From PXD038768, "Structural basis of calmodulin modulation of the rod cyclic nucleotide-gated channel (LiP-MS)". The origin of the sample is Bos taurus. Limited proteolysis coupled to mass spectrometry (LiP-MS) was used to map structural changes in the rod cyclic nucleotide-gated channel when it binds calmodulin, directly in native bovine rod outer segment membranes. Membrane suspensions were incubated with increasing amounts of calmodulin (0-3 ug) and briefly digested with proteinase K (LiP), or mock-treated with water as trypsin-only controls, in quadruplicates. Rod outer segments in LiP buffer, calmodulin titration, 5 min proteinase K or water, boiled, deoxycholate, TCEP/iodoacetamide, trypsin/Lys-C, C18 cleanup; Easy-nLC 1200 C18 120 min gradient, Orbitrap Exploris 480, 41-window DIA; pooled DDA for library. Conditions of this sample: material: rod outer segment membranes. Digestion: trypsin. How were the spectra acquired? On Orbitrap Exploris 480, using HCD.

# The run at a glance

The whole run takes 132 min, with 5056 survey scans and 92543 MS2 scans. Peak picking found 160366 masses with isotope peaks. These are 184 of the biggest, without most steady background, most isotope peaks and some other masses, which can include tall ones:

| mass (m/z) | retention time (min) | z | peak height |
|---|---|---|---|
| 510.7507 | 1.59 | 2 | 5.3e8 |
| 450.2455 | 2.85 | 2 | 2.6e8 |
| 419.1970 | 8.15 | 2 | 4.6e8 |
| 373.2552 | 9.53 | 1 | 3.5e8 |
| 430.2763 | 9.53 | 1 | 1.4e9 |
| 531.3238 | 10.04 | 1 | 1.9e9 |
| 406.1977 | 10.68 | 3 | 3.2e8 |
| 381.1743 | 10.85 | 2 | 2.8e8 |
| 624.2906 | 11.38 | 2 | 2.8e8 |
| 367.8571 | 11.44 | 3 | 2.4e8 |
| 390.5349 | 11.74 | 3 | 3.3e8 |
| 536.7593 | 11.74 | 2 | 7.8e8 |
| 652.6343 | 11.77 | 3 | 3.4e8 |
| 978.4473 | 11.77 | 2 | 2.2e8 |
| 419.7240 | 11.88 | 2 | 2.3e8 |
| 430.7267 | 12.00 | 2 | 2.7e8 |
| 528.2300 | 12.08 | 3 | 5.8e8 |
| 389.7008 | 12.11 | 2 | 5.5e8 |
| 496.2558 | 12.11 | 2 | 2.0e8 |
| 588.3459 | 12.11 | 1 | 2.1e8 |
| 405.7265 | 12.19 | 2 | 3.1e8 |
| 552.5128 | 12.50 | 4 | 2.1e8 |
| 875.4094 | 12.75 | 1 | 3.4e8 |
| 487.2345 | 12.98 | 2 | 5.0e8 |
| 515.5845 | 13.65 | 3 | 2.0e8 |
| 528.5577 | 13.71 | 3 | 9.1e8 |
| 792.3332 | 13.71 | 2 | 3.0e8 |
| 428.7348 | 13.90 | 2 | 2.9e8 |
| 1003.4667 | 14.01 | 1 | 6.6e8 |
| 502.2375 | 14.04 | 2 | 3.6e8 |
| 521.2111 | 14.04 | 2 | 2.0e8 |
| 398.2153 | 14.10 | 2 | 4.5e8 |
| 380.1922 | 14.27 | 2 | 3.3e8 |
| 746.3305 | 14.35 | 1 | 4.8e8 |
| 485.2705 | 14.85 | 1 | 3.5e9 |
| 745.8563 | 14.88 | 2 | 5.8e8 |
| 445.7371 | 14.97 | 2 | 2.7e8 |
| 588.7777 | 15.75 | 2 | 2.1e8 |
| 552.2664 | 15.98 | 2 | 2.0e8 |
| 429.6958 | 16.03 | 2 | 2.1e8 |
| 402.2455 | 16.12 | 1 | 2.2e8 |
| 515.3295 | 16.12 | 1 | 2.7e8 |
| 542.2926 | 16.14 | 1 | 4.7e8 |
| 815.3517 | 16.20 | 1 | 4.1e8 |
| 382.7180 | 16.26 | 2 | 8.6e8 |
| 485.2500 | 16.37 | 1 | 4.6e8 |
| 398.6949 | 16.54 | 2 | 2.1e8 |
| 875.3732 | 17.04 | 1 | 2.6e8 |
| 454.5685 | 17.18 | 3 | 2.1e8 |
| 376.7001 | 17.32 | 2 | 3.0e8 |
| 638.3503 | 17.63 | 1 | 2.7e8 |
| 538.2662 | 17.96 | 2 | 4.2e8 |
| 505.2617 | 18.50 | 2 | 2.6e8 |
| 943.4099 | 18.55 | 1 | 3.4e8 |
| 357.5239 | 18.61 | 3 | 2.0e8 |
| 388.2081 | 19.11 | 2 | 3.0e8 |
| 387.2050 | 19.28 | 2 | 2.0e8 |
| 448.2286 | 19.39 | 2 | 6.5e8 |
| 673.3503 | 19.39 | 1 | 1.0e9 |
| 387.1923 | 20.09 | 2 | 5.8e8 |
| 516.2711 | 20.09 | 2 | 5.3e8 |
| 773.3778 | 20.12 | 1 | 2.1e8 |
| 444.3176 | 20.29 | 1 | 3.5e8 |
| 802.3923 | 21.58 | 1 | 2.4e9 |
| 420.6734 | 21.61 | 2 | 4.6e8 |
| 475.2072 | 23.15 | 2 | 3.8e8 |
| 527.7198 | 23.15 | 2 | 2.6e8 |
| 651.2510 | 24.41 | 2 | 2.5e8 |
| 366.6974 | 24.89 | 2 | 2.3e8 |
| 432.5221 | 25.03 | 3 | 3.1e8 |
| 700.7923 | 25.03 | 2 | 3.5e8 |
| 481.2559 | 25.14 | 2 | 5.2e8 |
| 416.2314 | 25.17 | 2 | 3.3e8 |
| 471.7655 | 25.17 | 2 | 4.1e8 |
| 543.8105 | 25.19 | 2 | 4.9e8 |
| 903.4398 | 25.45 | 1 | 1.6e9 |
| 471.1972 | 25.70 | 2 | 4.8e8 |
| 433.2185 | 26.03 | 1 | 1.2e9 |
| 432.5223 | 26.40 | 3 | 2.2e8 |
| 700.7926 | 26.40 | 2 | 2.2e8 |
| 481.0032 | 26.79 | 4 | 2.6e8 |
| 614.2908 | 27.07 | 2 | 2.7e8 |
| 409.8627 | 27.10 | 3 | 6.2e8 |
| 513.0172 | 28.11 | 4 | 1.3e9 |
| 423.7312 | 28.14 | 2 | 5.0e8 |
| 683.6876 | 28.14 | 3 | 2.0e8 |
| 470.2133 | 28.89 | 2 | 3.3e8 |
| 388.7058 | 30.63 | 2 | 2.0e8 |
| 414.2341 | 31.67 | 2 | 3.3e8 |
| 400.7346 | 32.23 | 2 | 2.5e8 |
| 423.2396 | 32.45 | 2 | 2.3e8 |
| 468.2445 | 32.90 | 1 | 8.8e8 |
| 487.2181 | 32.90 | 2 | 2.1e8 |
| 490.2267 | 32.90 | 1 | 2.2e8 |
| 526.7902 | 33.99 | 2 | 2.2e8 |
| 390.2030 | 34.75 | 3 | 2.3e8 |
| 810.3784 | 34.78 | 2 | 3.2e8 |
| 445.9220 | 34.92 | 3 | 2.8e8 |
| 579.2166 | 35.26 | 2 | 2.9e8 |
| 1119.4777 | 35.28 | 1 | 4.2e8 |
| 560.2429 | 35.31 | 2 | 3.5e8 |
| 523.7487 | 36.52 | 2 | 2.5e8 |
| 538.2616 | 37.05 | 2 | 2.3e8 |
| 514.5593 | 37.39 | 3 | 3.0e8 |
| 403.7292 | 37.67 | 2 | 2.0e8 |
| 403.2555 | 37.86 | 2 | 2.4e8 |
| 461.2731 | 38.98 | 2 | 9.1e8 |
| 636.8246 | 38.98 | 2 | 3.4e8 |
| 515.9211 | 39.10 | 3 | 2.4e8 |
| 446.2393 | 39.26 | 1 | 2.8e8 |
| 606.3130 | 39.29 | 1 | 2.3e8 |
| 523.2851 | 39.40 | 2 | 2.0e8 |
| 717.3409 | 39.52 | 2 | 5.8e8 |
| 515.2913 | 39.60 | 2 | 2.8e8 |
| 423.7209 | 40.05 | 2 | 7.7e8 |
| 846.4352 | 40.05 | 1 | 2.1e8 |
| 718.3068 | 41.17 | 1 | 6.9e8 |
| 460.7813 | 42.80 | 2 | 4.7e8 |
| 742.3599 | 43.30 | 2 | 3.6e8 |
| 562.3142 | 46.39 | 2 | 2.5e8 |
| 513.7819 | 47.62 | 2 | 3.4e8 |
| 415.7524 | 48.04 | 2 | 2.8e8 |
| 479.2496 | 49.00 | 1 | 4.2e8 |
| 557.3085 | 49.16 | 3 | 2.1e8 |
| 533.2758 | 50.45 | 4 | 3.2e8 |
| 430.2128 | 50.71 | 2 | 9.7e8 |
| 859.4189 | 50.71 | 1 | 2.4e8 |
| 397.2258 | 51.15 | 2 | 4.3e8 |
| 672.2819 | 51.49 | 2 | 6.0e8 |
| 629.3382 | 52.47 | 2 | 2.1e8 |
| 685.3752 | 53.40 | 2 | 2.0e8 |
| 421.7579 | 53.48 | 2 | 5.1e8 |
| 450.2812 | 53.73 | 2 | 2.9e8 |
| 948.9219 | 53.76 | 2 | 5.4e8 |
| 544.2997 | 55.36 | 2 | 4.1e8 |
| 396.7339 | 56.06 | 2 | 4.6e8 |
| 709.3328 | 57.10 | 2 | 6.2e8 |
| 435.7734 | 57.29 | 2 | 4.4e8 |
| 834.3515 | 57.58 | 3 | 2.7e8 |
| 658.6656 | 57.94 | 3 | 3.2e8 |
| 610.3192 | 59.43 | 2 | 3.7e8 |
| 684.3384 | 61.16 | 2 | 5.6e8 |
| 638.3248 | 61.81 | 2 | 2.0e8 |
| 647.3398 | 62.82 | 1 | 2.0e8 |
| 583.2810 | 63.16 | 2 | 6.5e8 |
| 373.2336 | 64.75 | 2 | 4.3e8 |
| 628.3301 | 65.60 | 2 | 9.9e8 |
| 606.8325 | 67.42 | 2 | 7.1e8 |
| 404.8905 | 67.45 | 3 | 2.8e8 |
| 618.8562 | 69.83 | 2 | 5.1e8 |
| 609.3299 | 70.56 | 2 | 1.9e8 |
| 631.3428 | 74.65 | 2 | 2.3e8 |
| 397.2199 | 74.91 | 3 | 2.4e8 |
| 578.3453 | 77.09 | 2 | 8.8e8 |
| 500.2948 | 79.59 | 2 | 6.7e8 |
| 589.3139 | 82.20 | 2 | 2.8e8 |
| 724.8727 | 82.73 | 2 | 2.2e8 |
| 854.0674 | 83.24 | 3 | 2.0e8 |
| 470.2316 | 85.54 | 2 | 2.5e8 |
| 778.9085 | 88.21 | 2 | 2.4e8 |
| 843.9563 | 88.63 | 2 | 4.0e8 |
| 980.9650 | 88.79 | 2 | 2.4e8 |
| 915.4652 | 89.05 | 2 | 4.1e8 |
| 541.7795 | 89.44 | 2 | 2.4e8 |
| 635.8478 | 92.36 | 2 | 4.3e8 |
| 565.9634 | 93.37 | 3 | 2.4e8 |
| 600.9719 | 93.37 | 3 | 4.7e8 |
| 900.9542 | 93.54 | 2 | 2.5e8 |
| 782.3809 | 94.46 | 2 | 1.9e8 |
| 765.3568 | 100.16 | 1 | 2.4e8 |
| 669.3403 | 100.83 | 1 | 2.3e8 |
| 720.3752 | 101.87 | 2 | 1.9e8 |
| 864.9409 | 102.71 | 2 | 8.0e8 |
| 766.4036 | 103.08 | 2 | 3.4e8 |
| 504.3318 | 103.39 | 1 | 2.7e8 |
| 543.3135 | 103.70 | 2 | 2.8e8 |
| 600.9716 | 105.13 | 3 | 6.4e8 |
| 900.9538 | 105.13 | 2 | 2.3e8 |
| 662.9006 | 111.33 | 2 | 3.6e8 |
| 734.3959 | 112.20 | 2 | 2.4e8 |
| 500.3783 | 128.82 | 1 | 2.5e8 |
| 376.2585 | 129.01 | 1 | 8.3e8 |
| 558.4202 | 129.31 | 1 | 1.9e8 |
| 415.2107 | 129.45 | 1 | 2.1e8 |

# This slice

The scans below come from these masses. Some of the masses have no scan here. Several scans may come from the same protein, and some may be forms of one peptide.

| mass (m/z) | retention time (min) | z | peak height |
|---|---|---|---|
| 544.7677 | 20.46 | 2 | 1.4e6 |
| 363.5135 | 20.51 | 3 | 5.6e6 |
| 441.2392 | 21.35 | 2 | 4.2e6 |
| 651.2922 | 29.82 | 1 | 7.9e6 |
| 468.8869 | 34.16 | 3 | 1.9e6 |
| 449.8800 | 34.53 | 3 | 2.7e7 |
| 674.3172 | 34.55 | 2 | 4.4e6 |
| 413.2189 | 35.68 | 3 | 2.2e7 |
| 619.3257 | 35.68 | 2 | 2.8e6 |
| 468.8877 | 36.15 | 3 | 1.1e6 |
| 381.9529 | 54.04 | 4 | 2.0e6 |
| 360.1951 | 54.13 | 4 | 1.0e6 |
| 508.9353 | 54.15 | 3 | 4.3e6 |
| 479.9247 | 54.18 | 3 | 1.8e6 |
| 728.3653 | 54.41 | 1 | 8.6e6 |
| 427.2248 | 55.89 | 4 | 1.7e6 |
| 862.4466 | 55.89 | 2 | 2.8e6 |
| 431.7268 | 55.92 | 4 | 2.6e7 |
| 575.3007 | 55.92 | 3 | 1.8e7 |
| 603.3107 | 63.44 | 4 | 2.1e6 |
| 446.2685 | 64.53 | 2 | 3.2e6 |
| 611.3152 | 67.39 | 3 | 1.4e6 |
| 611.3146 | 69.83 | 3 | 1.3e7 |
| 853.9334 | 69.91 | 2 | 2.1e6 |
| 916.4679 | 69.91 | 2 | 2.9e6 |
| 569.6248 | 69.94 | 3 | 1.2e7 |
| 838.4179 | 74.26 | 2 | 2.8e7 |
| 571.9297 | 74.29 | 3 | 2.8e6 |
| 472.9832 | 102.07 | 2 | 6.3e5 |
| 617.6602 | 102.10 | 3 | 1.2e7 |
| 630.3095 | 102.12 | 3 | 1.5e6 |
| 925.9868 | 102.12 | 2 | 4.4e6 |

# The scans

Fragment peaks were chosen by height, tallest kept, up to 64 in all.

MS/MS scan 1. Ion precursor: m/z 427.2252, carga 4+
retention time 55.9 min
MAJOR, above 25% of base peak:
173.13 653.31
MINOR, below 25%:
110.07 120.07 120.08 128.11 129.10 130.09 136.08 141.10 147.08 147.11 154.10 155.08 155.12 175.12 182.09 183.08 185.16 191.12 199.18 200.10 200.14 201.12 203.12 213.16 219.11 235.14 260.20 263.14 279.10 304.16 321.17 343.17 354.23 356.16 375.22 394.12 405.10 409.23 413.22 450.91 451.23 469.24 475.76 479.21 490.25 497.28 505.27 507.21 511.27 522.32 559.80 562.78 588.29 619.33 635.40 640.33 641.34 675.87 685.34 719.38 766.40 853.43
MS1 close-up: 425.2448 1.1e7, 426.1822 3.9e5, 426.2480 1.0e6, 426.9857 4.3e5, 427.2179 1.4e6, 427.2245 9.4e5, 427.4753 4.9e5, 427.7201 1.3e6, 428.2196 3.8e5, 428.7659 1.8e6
Annotation:
175.12: y1
304.16: y2
451.23: y3
588.29: y4
685.34: y5
343.17: y5^2
853.43: y7
505.27: y8^2
562.78: y9^2
619.33: y10^2
413.22: y10^3
675.87: y11^2
450.91: y11^3
719.38: y12^2
200.10: b2
356.16: b4
469.24: b5
475.76: b9^2
511.27: b10^2
559.80: b11^2
182.09: b2-H2O
183.08: b2-NH3
110.07: immonium H
120.08: immonium F
Candidate: QAS(-h2o)SLIDRPAPHFER, 80%; else QASS(-h2o)LIDRPAPHFER, 10%
Localization is not certain.

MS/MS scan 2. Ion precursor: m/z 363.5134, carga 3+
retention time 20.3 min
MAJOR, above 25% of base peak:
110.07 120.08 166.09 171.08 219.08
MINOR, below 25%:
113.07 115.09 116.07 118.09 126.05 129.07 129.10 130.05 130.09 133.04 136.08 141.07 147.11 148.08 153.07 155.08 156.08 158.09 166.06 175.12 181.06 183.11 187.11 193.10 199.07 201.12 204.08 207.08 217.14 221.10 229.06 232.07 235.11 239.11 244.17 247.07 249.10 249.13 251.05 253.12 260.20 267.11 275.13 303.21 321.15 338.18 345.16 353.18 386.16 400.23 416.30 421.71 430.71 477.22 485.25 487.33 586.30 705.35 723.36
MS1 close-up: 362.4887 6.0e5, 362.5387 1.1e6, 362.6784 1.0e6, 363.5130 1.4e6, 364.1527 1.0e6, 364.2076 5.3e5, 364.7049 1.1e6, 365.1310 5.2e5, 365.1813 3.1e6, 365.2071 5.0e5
Annotation:
175.12: y1
338.18: y2
485.25: y3
586.30: y4
723.36: y5
430.71: y6^2
158.09: y1-NH3
321.15: y2-NH3
705.35: y5-H2O
353.18: y5-H2O^2
421.71: y6-H2O^2
201.12: a2
110.07: immonium H
120.08: immonium F
136.08: immonium Y
Candidate: VEHHTFYR, 99%

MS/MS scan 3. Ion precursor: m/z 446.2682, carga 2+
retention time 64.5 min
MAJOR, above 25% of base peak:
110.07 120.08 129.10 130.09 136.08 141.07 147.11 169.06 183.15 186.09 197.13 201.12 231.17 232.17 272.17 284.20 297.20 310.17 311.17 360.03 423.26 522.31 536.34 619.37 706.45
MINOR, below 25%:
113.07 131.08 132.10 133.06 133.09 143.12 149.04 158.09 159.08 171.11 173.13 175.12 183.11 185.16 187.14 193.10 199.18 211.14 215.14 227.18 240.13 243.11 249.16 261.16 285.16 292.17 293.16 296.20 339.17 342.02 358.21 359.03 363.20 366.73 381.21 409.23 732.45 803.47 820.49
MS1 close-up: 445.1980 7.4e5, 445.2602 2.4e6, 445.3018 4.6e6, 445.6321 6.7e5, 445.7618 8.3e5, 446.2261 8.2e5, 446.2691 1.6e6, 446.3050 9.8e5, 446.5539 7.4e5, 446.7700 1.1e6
Annotation:
147.11: y1
310.17: y2
423.26: y3
536.34: y4
706.45: y6
820.49: y7
186.09: b2
243.11: b3
129.10: y1-H2O
130.09: y1-NH3
292.17: y2-H2O
803.47: y7-NH3
169.06: b2-NH3
339.17: b4-NH3
158.09: a2
284.20: internal GLL
285.16: internal NGL
136.08: immonium Y
Candidate: ANGLLIYK, 99%

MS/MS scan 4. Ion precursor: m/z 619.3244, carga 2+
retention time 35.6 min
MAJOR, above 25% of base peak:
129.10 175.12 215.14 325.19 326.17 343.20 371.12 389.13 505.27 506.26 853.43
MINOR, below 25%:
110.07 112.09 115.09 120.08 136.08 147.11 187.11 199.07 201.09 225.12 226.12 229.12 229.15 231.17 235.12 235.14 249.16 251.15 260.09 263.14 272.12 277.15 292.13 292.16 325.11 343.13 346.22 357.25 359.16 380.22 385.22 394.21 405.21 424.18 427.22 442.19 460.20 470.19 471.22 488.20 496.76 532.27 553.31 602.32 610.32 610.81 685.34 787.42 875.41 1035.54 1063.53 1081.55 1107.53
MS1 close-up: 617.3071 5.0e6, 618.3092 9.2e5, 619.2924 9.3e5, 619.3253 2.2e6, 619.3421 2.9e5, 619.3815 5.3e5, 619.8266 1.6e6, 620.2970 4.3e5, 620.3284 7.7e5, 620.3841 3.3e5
Annotation:
175.12: y1
685.34: y5
853.43: y7
427.22: y7^2
505.27: y8^2
229.12: b2
385.22: b3
553.31: b5
787.42: b7
394.21: b7^2
1063.53: b9
532.27: b9^2
496.76: y8-NH3^2
1107.53: y9-NH3
1035.54: a9
610.32: p-H2O^2
610.81: p-NH3^2
110.07: immonium H
112.09: immonium R-NH3
120.08: immonium F
Candidate: IDRPAPHFER, 98%

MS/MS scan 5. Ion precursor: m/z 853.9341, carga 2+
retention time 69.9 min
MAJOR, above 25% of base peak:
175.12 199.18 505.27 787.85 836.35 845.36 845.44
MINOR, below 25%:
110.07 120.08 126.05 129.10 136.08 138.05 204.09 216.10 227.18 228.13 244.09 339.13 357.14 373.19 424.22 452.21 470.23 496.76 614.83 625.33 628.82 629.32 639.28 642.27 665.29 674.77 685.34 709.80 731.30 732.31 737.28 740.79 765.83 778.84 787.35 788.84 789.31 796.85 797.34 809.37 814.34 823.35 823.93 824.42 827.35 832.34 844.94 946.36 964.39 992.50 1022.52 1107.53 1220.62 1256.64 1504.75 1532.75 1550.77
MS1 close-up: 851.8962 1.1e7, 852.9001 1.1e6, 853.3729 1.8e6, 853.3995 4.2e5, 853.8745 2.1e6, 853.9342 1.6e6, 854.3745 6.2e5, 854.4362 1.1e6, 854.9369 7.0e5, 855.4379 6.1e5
Relative to scan 4, this peptide measures about 469.22 Da heavier. The peaks in common include scan 4's y1, y5 and y8^2. Moved by the same mass, divided by the ion's charge: scan 4's b5 to 1022.52 (b10 here), b7 to 1256.64 (b12 here), b7^2 to 628.82 (b12^2 here), b9 to 1532.75 (b14 here).
Annotation:
175.12: y1
685.34: y5
505.27: y8^2
357.14: b4
470.23: b5
1022.52: b10
1256.64: b12
628.82: b12^2
1532.75: b14
992.50: y8-NH3
496.76: y8-NH3^2
1107.53: y9-NH3
1220.62: y10-NH3
339.13: b4-H2O
452.21: b5-H2O
1504.75: a14
844.94: p-H2O^2
110.07: immonium H
120.08: immonium F
629.32: b12^2 M+1
845.44: p-H2O^2 M+1
Candidate: (pyro)-QASSLIDRPAPHFER, 90%

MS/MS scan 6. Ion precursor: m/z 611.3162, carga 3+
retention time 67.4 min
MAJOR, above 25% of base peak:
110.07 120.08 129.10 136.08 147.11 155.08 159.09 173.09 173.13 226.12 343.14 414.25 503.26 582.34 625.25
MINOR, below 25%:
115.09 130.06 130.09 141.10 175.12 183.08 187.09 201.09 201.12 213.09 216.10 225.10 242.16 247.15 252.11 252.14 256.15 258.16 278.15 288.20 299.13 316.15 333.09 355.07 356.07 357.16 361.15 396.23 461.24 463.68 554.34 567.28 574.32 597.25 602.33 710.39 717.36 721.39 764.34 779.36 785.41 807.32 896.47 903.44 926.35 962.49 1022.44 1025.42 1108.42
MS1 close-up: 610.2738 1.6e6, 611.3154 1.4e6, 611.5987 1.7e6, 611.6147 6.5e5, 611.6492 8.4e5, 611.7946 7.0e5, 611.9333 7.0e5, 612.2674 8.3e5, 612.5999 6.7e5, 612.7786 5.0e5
Annotation:
147.11: y1
461.24: y4
574.32: y5
721.39: y6
414.25: b4
256.15: b5^2
582.34: b6
710.39: b7
896.47: b9
129.10: y1-H2O
130.09: y1-NH3
201.12: y2-NH3
396.23: b4-H2O
247.15: b5-H2O^2
554.34: a6
120.08: immonium F
Candidate: RGLSPAQADSQFLENAK, 99%

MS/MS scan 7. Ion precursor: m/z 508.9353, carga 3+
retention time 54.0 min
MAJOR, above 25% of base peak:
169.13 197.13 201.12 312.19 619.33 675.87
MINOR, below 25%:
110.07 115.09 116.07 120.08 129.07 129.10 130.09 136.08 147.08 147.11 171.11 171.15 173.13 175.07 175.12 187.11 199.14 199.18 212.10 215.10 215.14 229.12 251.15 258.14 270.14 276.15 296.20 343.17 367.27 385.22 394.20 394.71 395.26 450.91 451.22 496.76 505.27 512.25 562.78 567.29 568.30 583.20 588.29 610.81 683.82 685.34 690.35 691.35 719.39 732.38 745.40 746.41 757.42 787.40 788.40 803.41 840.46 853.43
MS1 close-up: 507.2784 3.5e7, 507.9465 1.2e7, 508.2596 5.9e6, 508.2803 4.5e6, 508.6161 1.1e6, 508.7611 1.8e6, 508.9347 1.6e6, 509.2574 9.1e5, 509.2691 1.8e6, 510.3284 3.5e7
Relative to scan 4, the neutral mass is about 287.15 Da heavier. The peaks in common include scan 4's y1, y5, y7 and y8^2. Moved by the same mass: scan 4's b5 to 840.46 (b8 here).
Annotation:
175.12: y1
588.29: y4
685.34: y5
343.17: y5^2
853.43: y7
505.27: y8^2
562.78: y9^2
619.33: y10^2
675.87: y11^2
450.91: y11^3
719.39: y12^2
175.07: b2
840.46: b8
496.76: y8-NH3^2
610.81: y10-NH3^2
270.14: b3-H2O
147.08: a2
385.22: internal IDR
110.07: immonium H
120.08: immonium F
Candidate: SSLIDRPAPHFER, 99%

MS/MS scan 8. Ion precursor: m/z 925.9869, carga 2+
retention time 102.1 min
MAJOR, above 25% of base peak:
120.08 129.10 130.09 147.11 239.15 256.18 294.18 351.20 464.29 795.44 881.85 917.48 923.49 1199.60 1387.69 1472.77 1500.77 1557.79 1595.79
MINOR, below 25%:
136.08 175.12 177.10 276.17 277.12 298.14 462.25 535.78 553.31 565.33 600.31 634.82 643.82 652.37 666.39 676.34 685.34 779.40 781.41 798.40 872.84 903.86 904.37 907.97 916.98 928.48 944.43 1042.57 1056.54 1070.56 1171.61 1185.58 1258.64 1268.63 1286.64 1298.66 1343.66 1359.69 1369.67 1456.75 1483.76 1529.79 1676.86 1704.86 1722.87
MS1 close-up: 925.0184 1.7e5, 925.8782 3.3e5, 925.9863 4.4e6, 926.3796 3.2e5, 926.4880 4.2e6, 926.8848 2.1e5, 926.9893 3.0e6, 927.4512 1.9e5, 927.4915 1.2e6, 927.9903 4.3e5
Annotation:
147.11: y1
294.18: y2
351.20: y3
464.29: y4
565.33: y5
652.37: y6
781.41: y7
928.48: y8
1056.54: y9
1185.58: y10
1298.66: y11
1595.79: y14
798.40: y14^2
256.18: b2
553.31: b5
666.39: b6
795.44: b7
923.49: b8
462.25: b8^2
1070.56: b9
535.78: b9^2
1199.60: b10
600.31: b10^2
1286.64: b11
643.82: b11^2
1387.69: b12
1500.77: b13
1557.79: b14
779.40: b14^2
1704.86: b15
129.10: y1-H2O
130.09: y1-NH3
276.17: y2-H2O
239.15: b2-NH3
1268.63: b11-H2O
634.82: b11-H2O^2
1369.67: b12-H2O
685.34: b12-H2O^2
1042.57: a9
1171.61: a10
1258.64: a11
1359.69: a12
1472.77: a13
1529.79: a14
1676.86: a15
916.98: p-H2O^2
277.12: internal FE
298.14: internal PAE
120.08: immonium F
917.48: p-H2O^2 M+1
Candidate: VRPAELEQFESTIGFK, 99%

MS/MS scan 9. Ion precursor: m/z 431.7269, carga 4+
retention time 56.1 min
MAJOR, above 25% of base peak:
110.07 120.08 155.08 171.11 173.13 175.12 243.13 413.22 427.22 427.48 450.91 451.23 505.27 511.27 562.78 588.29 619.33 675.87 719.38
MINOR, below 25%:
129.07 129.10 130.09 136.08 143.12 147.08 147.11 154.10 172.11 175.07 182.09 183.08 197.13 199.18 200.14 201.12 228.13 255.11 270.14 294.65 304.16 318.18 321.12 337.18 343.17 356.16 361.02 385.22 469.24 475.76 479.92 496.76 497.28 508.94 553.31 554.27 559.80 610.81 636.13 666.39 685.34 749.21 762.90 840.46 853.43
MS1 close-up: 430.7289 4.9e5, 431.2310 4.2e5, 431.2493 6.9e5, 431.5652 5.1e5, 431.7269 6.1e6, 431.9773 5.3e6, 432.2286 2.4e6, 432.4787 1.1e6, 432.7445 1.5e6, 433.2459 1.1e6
Compared with scan 5, this peptide measures about 17.02 Da heavier. Shared peaks include that scan's y1, y5 and y8^2.
Annotation:
175.12: y1
304.16: y2
451.23: y3
588.29: y4
294.65: y4^2
685.34: y5
343.17: y5^2
853.43: y7
505.27: y8^2
337.18: y8^3
562.78: y9^2
619.33: y10^2
413.22: y10^3
675.87: y11^2
450.91: y11^3
719.38: y12^2
479.92: y12^3
762.90: y13^2
508.94: y13^3
496.76: y8-NH3^2
554.27: y9-NH3^2
610.81: y10-NH3^2
182.09: b2-H2O
183.08: b2-NH3
356.16: b4-H2O
469.24: b5-H2O
475.76: b9-H2O^2
511.27: b10-H2O^2
559.80: b11-H2O^2
172.11: a2
427.48: p-NH3^4
147.08: internal SS-CO
173.13: internal SL-CO
175.07: internal SS
201.12: internal SL
385.22: internal IDR
110.07: immonium H
120.08: immonium F
Candidate: QASSLIDRPAPHFER, 99%

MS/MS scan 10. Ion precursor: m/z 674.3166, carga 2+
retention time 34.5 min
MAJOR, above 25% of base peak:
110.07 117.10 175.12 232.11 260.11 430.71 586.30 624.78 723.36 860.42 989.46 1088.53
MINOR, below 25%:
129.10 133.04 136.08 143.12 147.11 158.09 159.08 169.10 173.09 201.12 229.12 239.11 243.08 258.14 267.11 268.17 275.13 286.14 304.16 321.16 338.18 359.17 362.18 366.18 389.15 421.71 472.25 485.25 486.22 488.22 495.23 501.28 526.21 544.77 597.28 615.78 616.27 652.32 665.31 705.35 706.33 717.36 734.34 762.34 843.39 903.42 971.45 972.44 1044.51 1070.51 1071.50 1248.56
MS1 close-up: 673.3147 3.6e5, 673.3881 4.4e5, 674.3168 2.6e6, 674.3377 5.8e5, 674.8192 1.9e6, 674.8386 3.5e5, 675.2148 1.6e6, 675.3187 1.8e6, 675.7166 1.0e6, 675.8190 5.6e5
Against scan 2, this peptide measures about 259.10 Da heavier. The peaks in common include scan 2's y1, y2, y3, y4, y5 and y6^2.
Annotation:
175.12: y1
338.18: y2
485.25: y3
586.30: y4
723.36: y5
362.18: y5^2
860.42: y6
430.71: y6^2
989.46: y7
495.23: y7^2
1088.53: y8
544.77: y8^2
1248.56: y9
624.78: y9^2
260.11: b2
359.17: b3
488.22: b4
762.34: b6
158.09: y1-NH3
321.16: y2-NH3
705.35: y5-H2O
706.33: y5-NH3
843.39: y6-NH3
421.71: y6-H2O^2
971.45: y7-H2O
972.44: y7-NH3
1070.51: y8-H2O
1071.50: y8-NH3
615.78: y9-H2O^2
616.27: y9-NH3^2
232.11: a2
734.34: a6
665.31: p-H2O^2
201.12: internal VE-CO
229.12: internal VE
239.11: internal HT
267.11: internal EH
275.13: internal HH
366.18: internal VEH
389.15: internal C(cam)VE
526.21: internal C(cam)VEH
110.07: immonium H
133.04: immonium C(cam)
136.08: immonium Y
Candidate: VC(cam)VEHHTFYR, 99%

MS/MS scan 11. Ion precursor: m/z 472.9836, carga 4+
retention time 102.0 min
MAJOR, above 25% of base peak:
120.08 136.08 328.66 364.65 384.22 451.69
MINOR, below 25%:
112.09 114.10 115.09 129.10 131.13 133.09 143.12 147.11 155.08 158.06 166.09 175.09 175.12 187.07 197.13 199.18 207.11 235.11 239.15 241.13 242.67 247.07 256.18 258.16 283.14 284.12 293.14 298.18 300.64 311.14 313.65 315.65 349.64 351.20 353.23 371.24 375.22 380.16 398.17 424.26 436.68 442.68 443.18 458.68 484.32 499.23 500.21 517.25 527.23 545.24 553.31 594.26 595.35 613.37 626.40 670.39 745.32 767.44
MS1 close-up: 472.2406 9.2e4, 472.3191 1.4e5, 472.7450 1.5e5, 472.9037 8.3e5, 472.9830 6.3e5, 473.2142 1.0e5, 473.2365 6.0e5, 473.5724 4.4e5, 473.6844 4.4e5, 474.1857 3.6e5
Annotation:
147.11: y1
351.20: y3
256.18: b2
353.23: b3
424.26: b4
553.31: b5
129.10: y1-H2O
239.15: b2-NH3
120.08: b2-NH3^2
112.09: immonium R-NH3
Candidate: VRPAELEQFESTIGFK with a calcium ion in place of two protons (+37.947 Da) (unlocalised), 40%

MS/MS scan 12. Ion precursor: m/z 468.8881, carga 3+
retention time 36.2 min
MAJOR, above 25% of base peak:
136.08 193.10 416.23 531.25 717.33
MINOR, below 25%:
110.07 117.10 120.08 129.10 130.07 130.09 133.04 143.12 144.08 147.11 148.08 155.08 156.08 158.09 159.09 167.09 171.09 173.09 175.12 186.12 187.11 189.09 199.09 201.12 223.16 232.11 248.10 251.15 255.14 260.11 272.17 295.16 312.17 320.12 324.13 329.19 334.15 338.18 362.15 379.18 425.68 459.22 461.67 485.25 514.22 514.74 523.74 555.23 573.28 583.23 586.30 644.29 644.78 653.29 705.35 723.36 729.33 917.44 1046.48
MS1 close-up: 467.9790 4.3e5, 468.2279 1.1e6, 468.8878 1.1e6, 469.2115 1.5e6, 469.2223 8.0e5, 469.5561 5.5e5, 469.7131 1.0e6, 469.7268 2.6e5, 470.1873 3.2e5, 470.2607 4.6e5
Compared with scan 10, this peptide measures about 57.02 Da heavier. The peaks in common include scan 10's b2, y1, y2, y3, y4 and y5. Moved by the same mass, divided by the ion's charge: that scan's y6 to 917.44, y6^2 to 459.22, y7 to 1046.48, y7^2 to 523.74, y8^2 to 573.28.
Annotation:
175.12: y1
338.18: y2
485.25: y3
586.30: y4
723.36: y5
917.44: y6
459.22: y6^2
1046.48: y7
523.74: y7^2
573.28: y8^2
653.29: y9^2
260.11: b2
158.09: y1-NH3
705.35: y5-H2O
514.74: y7-H2O^2
644.29: y9-H2O^2
644.78: y9-NH3^2
232.11: a2
583.23: internal C(cam)VEH(cam)
110.07: immonium H
120.08: immonium F
133.04: immonium C(cam)
136.08: immonium Y
Candidate: VC(cam)VEH(cam)HTFYR, 90%

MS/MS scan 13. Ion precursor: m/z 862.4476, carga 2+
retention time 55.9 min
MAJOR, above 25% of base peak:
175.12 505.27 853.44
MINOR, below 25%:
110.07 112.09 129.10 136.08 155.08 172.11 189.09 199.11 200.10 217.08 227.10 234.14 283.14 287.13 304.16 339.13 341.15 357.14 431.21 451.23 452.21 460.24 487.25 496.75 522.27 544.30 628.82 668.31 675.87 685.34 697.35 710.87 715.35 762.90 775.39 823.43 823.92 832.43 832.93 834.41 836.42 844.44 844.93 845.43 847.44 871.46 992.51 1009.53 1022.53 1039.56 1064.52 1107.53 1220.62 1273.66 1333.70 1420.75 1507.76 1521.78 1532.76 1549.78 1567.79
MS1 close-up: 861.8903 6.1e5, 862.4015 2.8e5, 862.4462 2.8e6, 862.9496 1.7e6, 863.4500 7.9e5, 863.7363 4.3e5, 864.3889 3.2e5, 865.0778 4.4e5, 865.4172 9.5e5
The same neutral mass as scan 9, in a different charge state and at about the same time. Shared peaks include that scan's y1, y2, y3, y5, y7, y8^2, y11^2 and y13^2.
Annotation:
175.12: y1
304.16: y2
451.23: y3
685.34: y5
853.44: y7
1009.53: y8
505.27: y8^2
675.87: y11^2
762.90: y13^2
200.10: b2
287.13: b3
487.25: b5
871.46: b8
1039.56: b10
1273.66: b12
710.87: b13^2
1549.78: b14
775.39: b14^2
668.31: y5-NH3
992.51: y8-NH3
496.75: y8-NH3^2
1107.53: y9-NH3
1220.62: y10-NH3
1333.70: y11-NH3
1507.76: y13-NH3
357.14: b4-NH3
697.35: b7-H2O
1022.53: b10-NH3
628.82: b12-NH3^2
1532.76: b14-NH3
172.11: a2
1521.78: a14
110.07: immonium H
112.09: immonium R-NH3
Candidate: QASSLIDRPAPHFER, 99%

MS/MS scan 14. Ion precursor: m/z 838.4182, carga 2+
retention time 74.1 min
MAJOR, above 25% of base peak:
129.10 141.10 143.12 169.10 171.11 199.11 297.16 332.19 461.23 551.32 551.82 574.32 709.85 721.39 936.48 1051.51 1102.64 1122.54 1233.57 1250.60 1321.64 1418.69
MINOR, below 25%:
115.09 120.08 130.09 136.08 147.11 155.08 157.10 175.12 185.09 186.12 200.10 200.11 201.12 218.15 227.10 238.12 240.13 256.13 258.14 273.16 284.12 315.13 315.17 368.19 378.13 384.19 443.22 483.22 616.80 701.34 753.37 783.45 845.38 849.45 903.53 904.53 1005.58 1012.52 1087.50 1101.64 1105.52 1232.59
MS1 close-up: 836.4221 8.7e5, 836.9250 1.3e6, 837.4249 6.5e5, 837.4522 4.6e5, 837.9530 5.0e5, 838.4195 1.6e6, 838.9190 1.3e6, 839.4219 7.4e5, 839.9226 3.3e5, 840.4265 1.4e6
Relative to scan 6, the neutral mass is about 156.10 Da lighter. Shared peaks include scan 6's y1, y4, y5 and y6. Shifted by that mass: scan 6's b4 to 258.14 (b3 here).
Annotation:
147.11: y1
218.15: y2
332.19: y3
461.23: y4
574.32: y5
721.39: y6
849.45: y7
936.48: y8
1051.51: y9
1122.54: y10
1250.60: y11
1321.64: y12
1418.69: y13
709.85: y13^2
753.37: y14^2
171.11: b2
258.14: b3
129.10: y1-H2O
130.09: y1-NH3
201.12: y2-NH3
315.17: y3-NH3
443.22: y4-H2O
1105.52: y10-NH3
1232.59: y11-H2O
1233.57: y11-NH3
616.80: y11-H2O^2
701.34: y13-NH3^2
240.13: b3-H2O
143.12: a2
141.10: internal PA-CO
157.10: internal SP-CO
169.10: internal PA
185.09: internal SP
200.10: internal AQ
238.12: internal SPA-H2O
256.13: internal SPA
297.16: internal PAQ
315.13: internal QAD
368.19: internal PAQA
384.19: internal SPAQ
483.22: internal PAQAD
120.08: immonium F
Candidate: GLSPAQADSQFLENAK, 99%

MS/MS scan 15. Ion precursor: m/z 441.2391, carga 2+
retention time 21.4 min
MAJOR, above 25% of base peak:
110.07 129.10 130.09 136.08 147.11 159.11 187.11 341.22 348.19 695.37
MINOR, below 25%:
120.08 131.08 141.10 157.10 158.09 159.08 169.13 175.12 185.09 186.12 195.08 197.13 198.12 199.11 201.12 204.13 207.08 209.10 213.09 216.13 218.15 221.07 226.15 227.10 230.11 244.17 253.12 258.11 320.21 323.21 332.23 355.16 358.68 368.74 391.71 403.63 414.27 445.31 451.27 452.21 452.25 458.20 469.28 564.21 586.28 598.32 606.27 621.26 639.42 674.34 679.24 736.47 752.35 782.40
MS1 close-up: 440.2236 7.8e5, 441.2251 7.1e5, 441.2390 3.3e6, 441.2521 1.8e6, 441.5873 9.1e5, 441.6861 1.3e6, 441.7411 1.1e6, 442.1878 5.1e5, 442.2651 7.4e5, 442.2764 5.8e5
Annotation:
147.11: y1
244.17: y2
341.22: y3
469.28: y4
598.32: y5
695.37: y6
348.19: y6^2
782.40: y7
391.71: y7^2
187.11: b2
129.10: y1-H2O
130.09: y1-NH3
226.15: y2-H2O
323.21: y3-H2O
451.27: y4-H2O
452.25: y4-NH3
159.11: a2
157.10: internal SP-CO
185.09: internal SP
199.11: internal PE-CO
227.10: internal PE
230.11: internal EQ-CO
258.11: internal EQ
355.16: internal PEQ
452.21: internal PEQP
Candidate: VSPEQPPK, 99%

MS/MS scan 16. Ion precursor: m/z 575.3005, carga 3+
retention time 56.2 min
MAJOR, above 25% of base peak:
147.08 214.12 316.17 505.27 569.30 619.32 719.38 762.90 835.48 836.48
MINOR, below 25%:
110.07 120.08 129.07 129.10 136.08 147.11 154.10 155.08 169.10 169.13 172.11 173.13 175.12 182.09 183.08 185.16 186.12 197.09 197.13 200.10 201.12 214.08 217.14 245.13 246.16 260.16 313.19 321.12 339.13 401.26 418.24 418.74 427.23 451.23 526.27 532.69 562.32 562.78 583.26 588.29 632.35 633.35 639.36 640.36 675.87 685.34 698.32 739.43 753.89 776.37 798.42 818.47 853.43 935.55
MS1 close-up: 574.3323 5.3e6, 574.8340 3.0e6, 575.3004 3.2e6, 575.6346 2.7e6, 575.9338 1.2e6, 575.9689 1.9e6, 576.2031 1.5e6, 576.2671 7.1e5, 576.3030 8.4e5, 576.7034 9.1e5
The same neutral mass as scan 13, at another charge and at about the same time. Shared peaks include that scan's b2, y1, y3, y5, y7, y8^2, y11^2 and y13^2.
Annotation:
175.12: y1
451.23: y3
588.29: y4
685.34: y5
853.43: y7
505.27: y8^2
562.78: y9^2
619.32: y10^2
675.87: y11^2
719.38: y12^2
762.90: y13^2
798.42: y14^2
200.10: b2
753.89: y13-H2O^2
182.09: b2-H2O
183.08: b2-NH3
172.11: a2
569.30: p-H2O^3
110.07: immonium H
120.08: immonium F
Candidate: QASSLIDRPAPHFER, 99%
Looks chimeric with: VNVPVIGGHAGK (2+, m/z 574.33): y1 147.11, b2 214.12, b3 313.19, y6 526.27, y7 639.36, y9 835.48

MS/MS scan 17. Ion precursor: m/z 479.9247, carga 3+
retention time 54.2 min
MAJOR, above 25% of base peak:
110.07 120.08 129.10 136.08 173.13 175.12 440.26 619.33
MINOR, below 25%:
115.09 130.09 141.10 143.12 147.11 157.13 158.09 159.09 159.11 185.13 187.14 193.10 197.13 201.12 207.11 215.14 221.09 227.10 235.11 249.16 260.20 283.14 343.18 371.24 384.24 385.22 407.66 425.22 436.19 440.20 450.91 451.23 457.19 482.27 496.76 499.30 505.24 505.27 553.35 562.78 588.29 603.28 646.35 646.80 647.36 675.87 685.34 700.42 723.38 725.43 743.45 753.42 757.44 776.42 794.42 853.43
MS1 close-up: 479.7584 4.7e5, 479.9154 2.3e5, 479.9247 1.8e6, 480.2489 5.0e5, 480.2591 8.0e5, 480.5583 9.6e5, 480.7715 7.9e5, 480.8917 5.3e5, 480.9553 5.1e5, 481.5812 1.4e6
Relative to scan 7, this peptide measures about 87.03 Da lighter. Shared peaks include scan 7's y5, y5^2, y7, y8^2, y9^2, y10^2, y11^2 and y11^3. Moved by the same mass: scan 7's b8 to 753.42 (b7 here).
Annotation:
175.12: y1
451.23: y3
588.29: y4
685.34: y5
343.18: y5^2
853.43: y7
505.27: y8^2
562.78: y9^2
619.33: y10^2
675.87: y11^2
450.91: y11^3
201.12: b2
753.42: b7
158.09: y1-NH3
496.76: y8-NH3^2
173.13: a2
725.43: a7
385.22: internal IDR
482.27: internal IDRP
110.07: immonium H
120.08: immonium F
Candidate: SLIDRPAPHFER, 99%

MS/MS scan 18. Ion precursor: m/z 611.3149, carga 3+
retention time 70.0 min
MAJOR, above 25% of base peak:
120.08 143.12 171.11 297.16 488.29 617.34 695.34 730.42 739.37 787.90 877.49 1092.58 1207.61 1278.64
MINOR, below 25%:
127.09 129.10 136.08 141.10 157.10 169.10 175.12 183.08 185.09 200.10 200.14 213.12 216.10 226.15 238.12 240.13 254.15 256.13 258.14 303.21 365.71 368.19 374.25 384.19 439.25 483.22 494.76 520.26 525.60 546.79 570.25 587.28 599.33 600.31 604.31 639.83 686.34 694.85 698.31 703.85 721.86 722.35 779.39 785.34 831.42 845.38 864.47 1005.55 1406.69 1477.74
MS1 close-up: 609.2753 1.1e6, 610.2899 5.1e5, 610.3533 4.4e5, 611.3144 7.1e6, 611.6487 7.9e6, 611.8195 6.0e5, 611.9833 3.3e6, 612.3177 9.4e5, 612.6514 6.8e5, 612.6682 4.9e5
Against scan 14, this peptide measures about 156.10 Da heavier. Shared peaks include scan 14's b2 and b3. Shifted by that mass: that scan's y1 to 303.21 (y2 here), y2 to 374.25 (y3 here), y3 to 488.29 (y4 here), y4 to 617.34 (y5 here), y5 to 730.42 (y6 here).
Annotation:
175.12: y1
303.21: y2
374.25: y3
488.29: y4
617.34: y5
730.42: y6
365.71: y6^2
877.49: y7
439.25: y7^2
1005.55: y8
1092.58: y9
546.79: y9^2
1207.61: y10
604.31: y10^2
1278.64: y11
639.83: y11^2
1406.69: y12
703.85: y12^2
1477.74: y13
739.37: y13^2
787.90: y14^2
525.60: y14^3
831.42: y15^2
171.11: b2
258.14: b3
599.33: y5-H2O
600.31: y5-NH3
494.76: y8-NH3^2
694.85: y12-H2O^2
695.34: y12-NH3^2
779.39: y14-NH3^2
240.13: b3-H2O
722.35: b8-H2O
143.12: a2
141.10: internal PA-CO
157.10: internal SP-CO
169.10: internal PA
185.09: internal SP
200.10: internal AQ
200.14: internal AK
216.10: internal SQ
238.12: internal SPA-H2O
256.13: internal SPA
297.16: internal PAQ
368.19: internal PAQA
384.19: internal SPAQ
483.22: internal PAQAD
570.25: internal PAQADS
120.08: immonium F
Candidate: GLSPAQADSQFLENAKR, 99%

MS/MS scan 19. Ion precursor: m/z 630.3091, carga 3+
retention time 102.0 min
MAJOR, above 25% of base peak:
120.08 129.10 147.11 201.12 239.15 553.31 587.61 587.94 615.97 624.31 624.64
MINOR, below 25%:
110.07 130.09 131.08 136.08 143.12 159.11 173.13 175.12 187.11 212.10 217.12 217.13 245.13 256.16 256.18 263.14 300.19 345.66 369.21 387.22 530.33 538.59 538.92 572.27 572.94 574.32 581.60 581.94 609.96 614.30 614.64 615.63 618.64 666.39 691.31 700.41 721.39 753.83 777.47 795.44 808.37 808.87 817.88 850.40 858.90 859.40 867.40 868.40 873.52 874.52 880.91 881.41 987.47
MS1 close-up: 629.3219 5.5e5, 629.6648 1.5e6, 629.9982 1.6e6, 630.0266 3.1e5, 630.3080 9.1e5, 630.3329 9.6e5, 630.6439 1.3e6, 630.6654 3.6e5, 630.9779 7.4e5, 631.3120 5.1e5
Annotation:
147.11: y1
256.18: b2
553.31: b5
666.39: b6
795.44: b7
129.10: y1-H2O
130.09: y1-NH3
808.37: y14-H2O^2
808.87: y14-NH3^2
239.15: b2-NH3
120.08: b2-NH3^2
624.31: p-H2O^3
624.64: p-NH3^3
Candidate: VRPAELEQFESTIGFK and a calcium ion in place of two protons (+37.947 Da), position not fixed by the fragments, 40%

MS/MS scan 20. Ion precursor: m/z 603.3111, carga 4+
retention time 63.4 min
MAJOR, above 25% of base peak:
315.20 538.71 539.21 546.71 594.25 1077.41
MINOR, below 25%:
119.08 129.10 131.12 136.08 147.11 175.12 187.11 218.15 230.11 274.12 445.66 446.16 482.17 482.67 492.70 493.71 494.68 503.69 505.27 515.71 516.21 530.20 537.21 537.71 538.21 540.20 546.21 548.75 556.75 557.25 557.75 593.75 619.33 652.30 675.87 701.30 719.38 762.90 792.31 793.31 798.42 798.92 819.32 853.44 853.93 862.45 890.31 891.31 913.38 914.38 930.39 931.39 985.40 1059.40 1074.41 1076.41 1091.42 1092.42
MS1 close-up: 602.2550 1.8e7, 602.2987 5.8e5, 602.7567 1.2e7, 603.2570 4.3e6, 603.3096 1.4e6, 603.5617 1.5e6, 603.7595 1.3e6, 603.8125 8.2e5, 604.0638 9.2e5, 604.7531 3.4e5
Relative to scan 13, this peptide measures about 686.33 Da heavier. The peaks in common include scan 13's y1, y7, y8^2, y11^2 and y13^2.
Annotation:
175.12: y1
853.44: y7
505.27: y8^2
619.33: y10^2
675.87: y11^2
719.38: y12^2
762.90: y13^2
798.42: y14^2
862.45: y15^2
230.11: b2
853.93: y15-NH3^2
798.92: y14^2 M+1
Candidate: TQAQ(deam)TRQASSLIDRPAPHFER, 70%; else TQ(deam)AQTRQASSLIDRPAPHFER, 10%; else TQAQTRQ(deam)ASSLIDRPAPHFER, 5%

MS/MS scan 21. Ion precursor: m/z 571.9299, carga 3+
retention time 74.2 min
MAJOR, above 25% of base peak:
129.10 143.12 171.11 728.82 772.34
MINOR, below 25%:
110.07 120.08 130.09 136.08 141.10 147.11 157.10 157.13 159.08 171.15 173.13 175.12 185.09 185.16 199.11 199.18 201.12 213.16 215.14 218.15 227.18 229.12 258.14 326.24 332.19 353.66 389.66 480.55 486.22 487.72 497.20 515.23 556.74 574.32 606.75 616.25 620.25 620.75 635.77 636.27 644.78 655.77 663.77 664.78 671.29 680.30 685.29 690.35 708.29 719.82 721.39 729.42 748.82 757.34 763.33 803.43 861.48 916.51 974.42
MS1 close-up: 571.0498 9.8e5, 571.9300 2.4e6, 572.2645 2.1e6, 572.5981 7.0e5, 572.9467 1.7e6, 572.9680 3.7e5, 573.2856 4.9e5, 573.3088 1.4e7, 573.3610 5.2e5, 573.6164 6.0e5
Annotation: none made
Candidate: none found

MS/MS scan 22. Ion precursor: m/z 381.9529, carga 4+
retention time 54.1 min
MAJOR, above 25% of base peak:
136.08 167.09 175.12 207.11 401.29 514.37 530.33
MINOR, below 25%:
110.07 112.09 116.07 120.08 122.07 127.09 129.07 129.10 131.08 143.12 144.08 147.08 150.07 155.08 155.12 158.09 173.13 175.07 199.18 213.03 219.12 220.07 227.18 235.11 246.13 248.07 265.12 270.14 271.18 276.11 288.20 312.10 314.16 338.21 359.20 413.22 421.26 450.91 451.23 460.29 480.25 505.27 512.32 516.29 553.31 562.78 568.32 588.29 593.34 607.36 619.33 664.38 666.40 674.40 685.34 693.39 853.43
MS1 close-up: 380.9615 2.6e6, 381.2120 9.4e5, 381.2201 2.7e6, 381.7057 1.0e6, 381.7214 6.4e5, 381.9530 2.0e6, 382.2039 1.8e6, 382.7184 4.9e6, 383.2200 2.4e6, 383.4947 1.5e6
Same neutral mass as scan 7, in a different charge state and at about the same time. The peaks in common include that scan's y1, y4, y5, y7, y8^2, y9^2, y10^2 and y11^3.
Annotation:
175.12: y1
451.23: y3
588.29: y4
685.34: y5
853.43: y7
505.27: y8^2
562.78: y9^2
619.33: y10^2
413.22: y10^3
450.91: y11^3
175.07: b2
158.09: y1-NH3
270.14: b3-H2O
147.08: a2
110.07: immonium H
112.09: immonium R-NH3
120.08: immonium F
Candidate: SSLIDRPAPHFER, 99%

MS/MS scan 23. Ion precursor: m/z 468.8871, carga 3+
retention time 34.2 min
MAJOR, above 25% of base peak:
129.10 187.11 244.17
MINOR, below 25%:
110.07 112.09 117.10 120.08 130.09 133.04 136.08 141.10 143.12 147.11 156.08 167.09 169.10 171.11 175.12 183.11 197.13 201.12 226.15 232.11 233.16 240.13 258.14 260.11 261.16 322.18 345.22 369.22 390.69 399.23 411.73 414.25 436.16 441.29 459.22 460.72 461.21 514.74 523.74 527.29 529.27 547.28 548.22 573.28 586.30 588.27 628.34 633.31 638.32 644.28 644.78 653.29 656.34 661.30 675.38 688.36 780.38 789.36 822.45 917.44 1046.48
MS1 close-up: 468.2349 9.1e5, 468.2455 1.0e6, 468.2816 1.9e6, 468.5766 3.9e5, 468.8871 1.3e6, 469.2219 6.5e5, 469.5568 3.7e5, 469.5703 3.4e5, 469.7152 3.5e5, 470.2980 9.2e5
Same precursor as scan 12, but 2 min earlier. A modification may sit on another residue here, which would move the fragments between the two sites. The peaks in common include that scan's y1, y4, y6, y6^2, y7, y7^2, y8^2 and y9^2.
Annotation:
175.12: y1
586.30: y4
780.38: y5
390.69: y5^2
917.44: y6
459.22: y6^2
1046.48: y7
523.74: y7^2
573.28: y8^2
653.29: y9^2
260.11: b2
514.74: y7-H2O^2
644.28: y9-H2O^2
644.78: y9-NH3^2
232.11: a2
110.07: immonium H
112.09: immonium R-NH3
120.08: immonium F
133.04: immonium C(cam)
136.08: immonium Y
Candidate: VC(cam)VEHH(cam)TFYR, 90%

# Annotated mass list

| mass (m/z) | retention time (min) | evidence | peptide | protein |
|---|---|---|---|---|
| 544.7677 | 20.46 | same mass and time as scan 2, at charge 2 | VEHHTFYR | EPB41L2 |
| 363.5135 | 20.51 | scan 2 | VEHHTFYR | EPB41L2 |
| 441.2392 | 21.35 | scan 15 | VSPEQPPK | EPB41L2 |
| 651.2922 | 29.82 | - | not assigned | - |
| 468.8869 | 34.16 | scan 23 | VC(cam)VEHH(cam)TFYR | EPB41L2 |
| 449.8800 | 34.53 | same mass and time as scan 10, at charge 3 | VC(cam)VEHHTFYR | EPB41L2 |
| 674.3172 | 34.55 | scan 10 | VC(cam)VEHHTFYR | EPB41L2 |
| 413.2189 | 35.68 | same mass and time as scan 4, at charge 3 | IDRPAPHFER | EPB41L2 |
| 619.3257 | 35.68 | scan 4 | IDRPAPHFER | EPB41L2 |
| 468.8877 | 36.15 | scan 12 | VC(cam)VEH(cam)HTFYR | EPB41L2 |
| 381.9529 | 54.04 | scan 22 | SSLIDRPAPHFER | EPB41L2 |
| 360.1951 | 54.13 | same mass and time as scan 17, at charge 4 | SLIDRPAPHFER | EPB41L2 |
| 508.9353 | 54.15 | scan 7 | SSLIDRPAPHFER | EPB41L2 |
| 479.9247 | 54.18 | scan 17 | SLIDRPAPHFER | EPB41L2 |
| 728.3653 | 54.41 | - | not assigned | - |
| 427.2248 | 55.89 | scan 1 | QAS(-h2o)SLIDRPAPHFER (site uncertain) | EPB41L2 |
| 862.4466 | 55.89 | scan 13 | QASSLIDRPAPHFER | EPB41L2 |
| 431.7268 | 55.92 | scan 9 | QASSLIDRPAPHFER | EPB41L2 |
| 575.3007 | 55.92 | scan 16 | QASSLIDRPAPHFER | EPB41L2 |
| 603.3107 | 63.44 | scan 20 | TQAQ(deam)TRQASSLIDRPAPHFER (uncertain) | EPB41L2 |
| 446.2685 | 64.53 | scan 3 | ANGLLIYK | EPB41L2 |
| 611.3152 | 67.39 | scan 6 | RGLSPAQADSQFLENAK | EPB41L2 |
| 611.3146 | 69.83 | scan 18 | GLSPAQADSQFLENAKR | EPB41L2 |
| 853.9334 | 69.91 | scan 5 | (pyro)-QASSLIDRPAPHFER | EPB41L2 |
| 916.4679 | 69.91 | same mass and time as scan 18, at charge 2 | GLSPAQADSQFLENAKR | EPB41L2 |
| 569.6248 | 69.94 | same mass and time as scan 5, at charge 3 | (pyro)-QASSLIDRPAPHFER | EPB41L2 |
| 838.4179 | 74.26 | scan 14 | GLSPAQADSQFLENAK | EPB41L2 |
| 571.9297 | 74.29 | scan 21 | not assigned | - |
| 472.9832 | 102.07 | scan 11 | VRPAELEQFESTIGFK with a calcium ion in place of two protons (+37.947 Da); the site is not settled (only a guess) | EPB41L2, if the peptide is right |
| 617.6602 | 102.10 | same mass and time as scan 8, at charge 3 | VRPAELEQFESTIGFK | EPB41L2 |
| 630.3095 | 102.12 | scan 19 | VRPAELEQFESTIGFK, carrying a calcium ion in place of two protons (+37.947 Da) at an undetermined site (only a guess) | EPB41L2, if the peptide is right |
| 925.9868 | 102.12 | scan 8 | VRPAELEQFESTIGFK | EPB41L2 |

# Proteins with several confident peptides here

- Scans 1, 2, 3, 4, 5, 6, 7, 8, 9, 10, 12, 13, 14, 15, 16, 17, 18, 20, 22 and 23: 13 peptides of Protein 4.1 (EPB41L2, A0A3Q1LWK1). These scans cover residues 371-388, 413-420, 447-462, 475-484, 486-493 and 509-529 of its 1046 residues. Scans 11 and 19 may belong here too.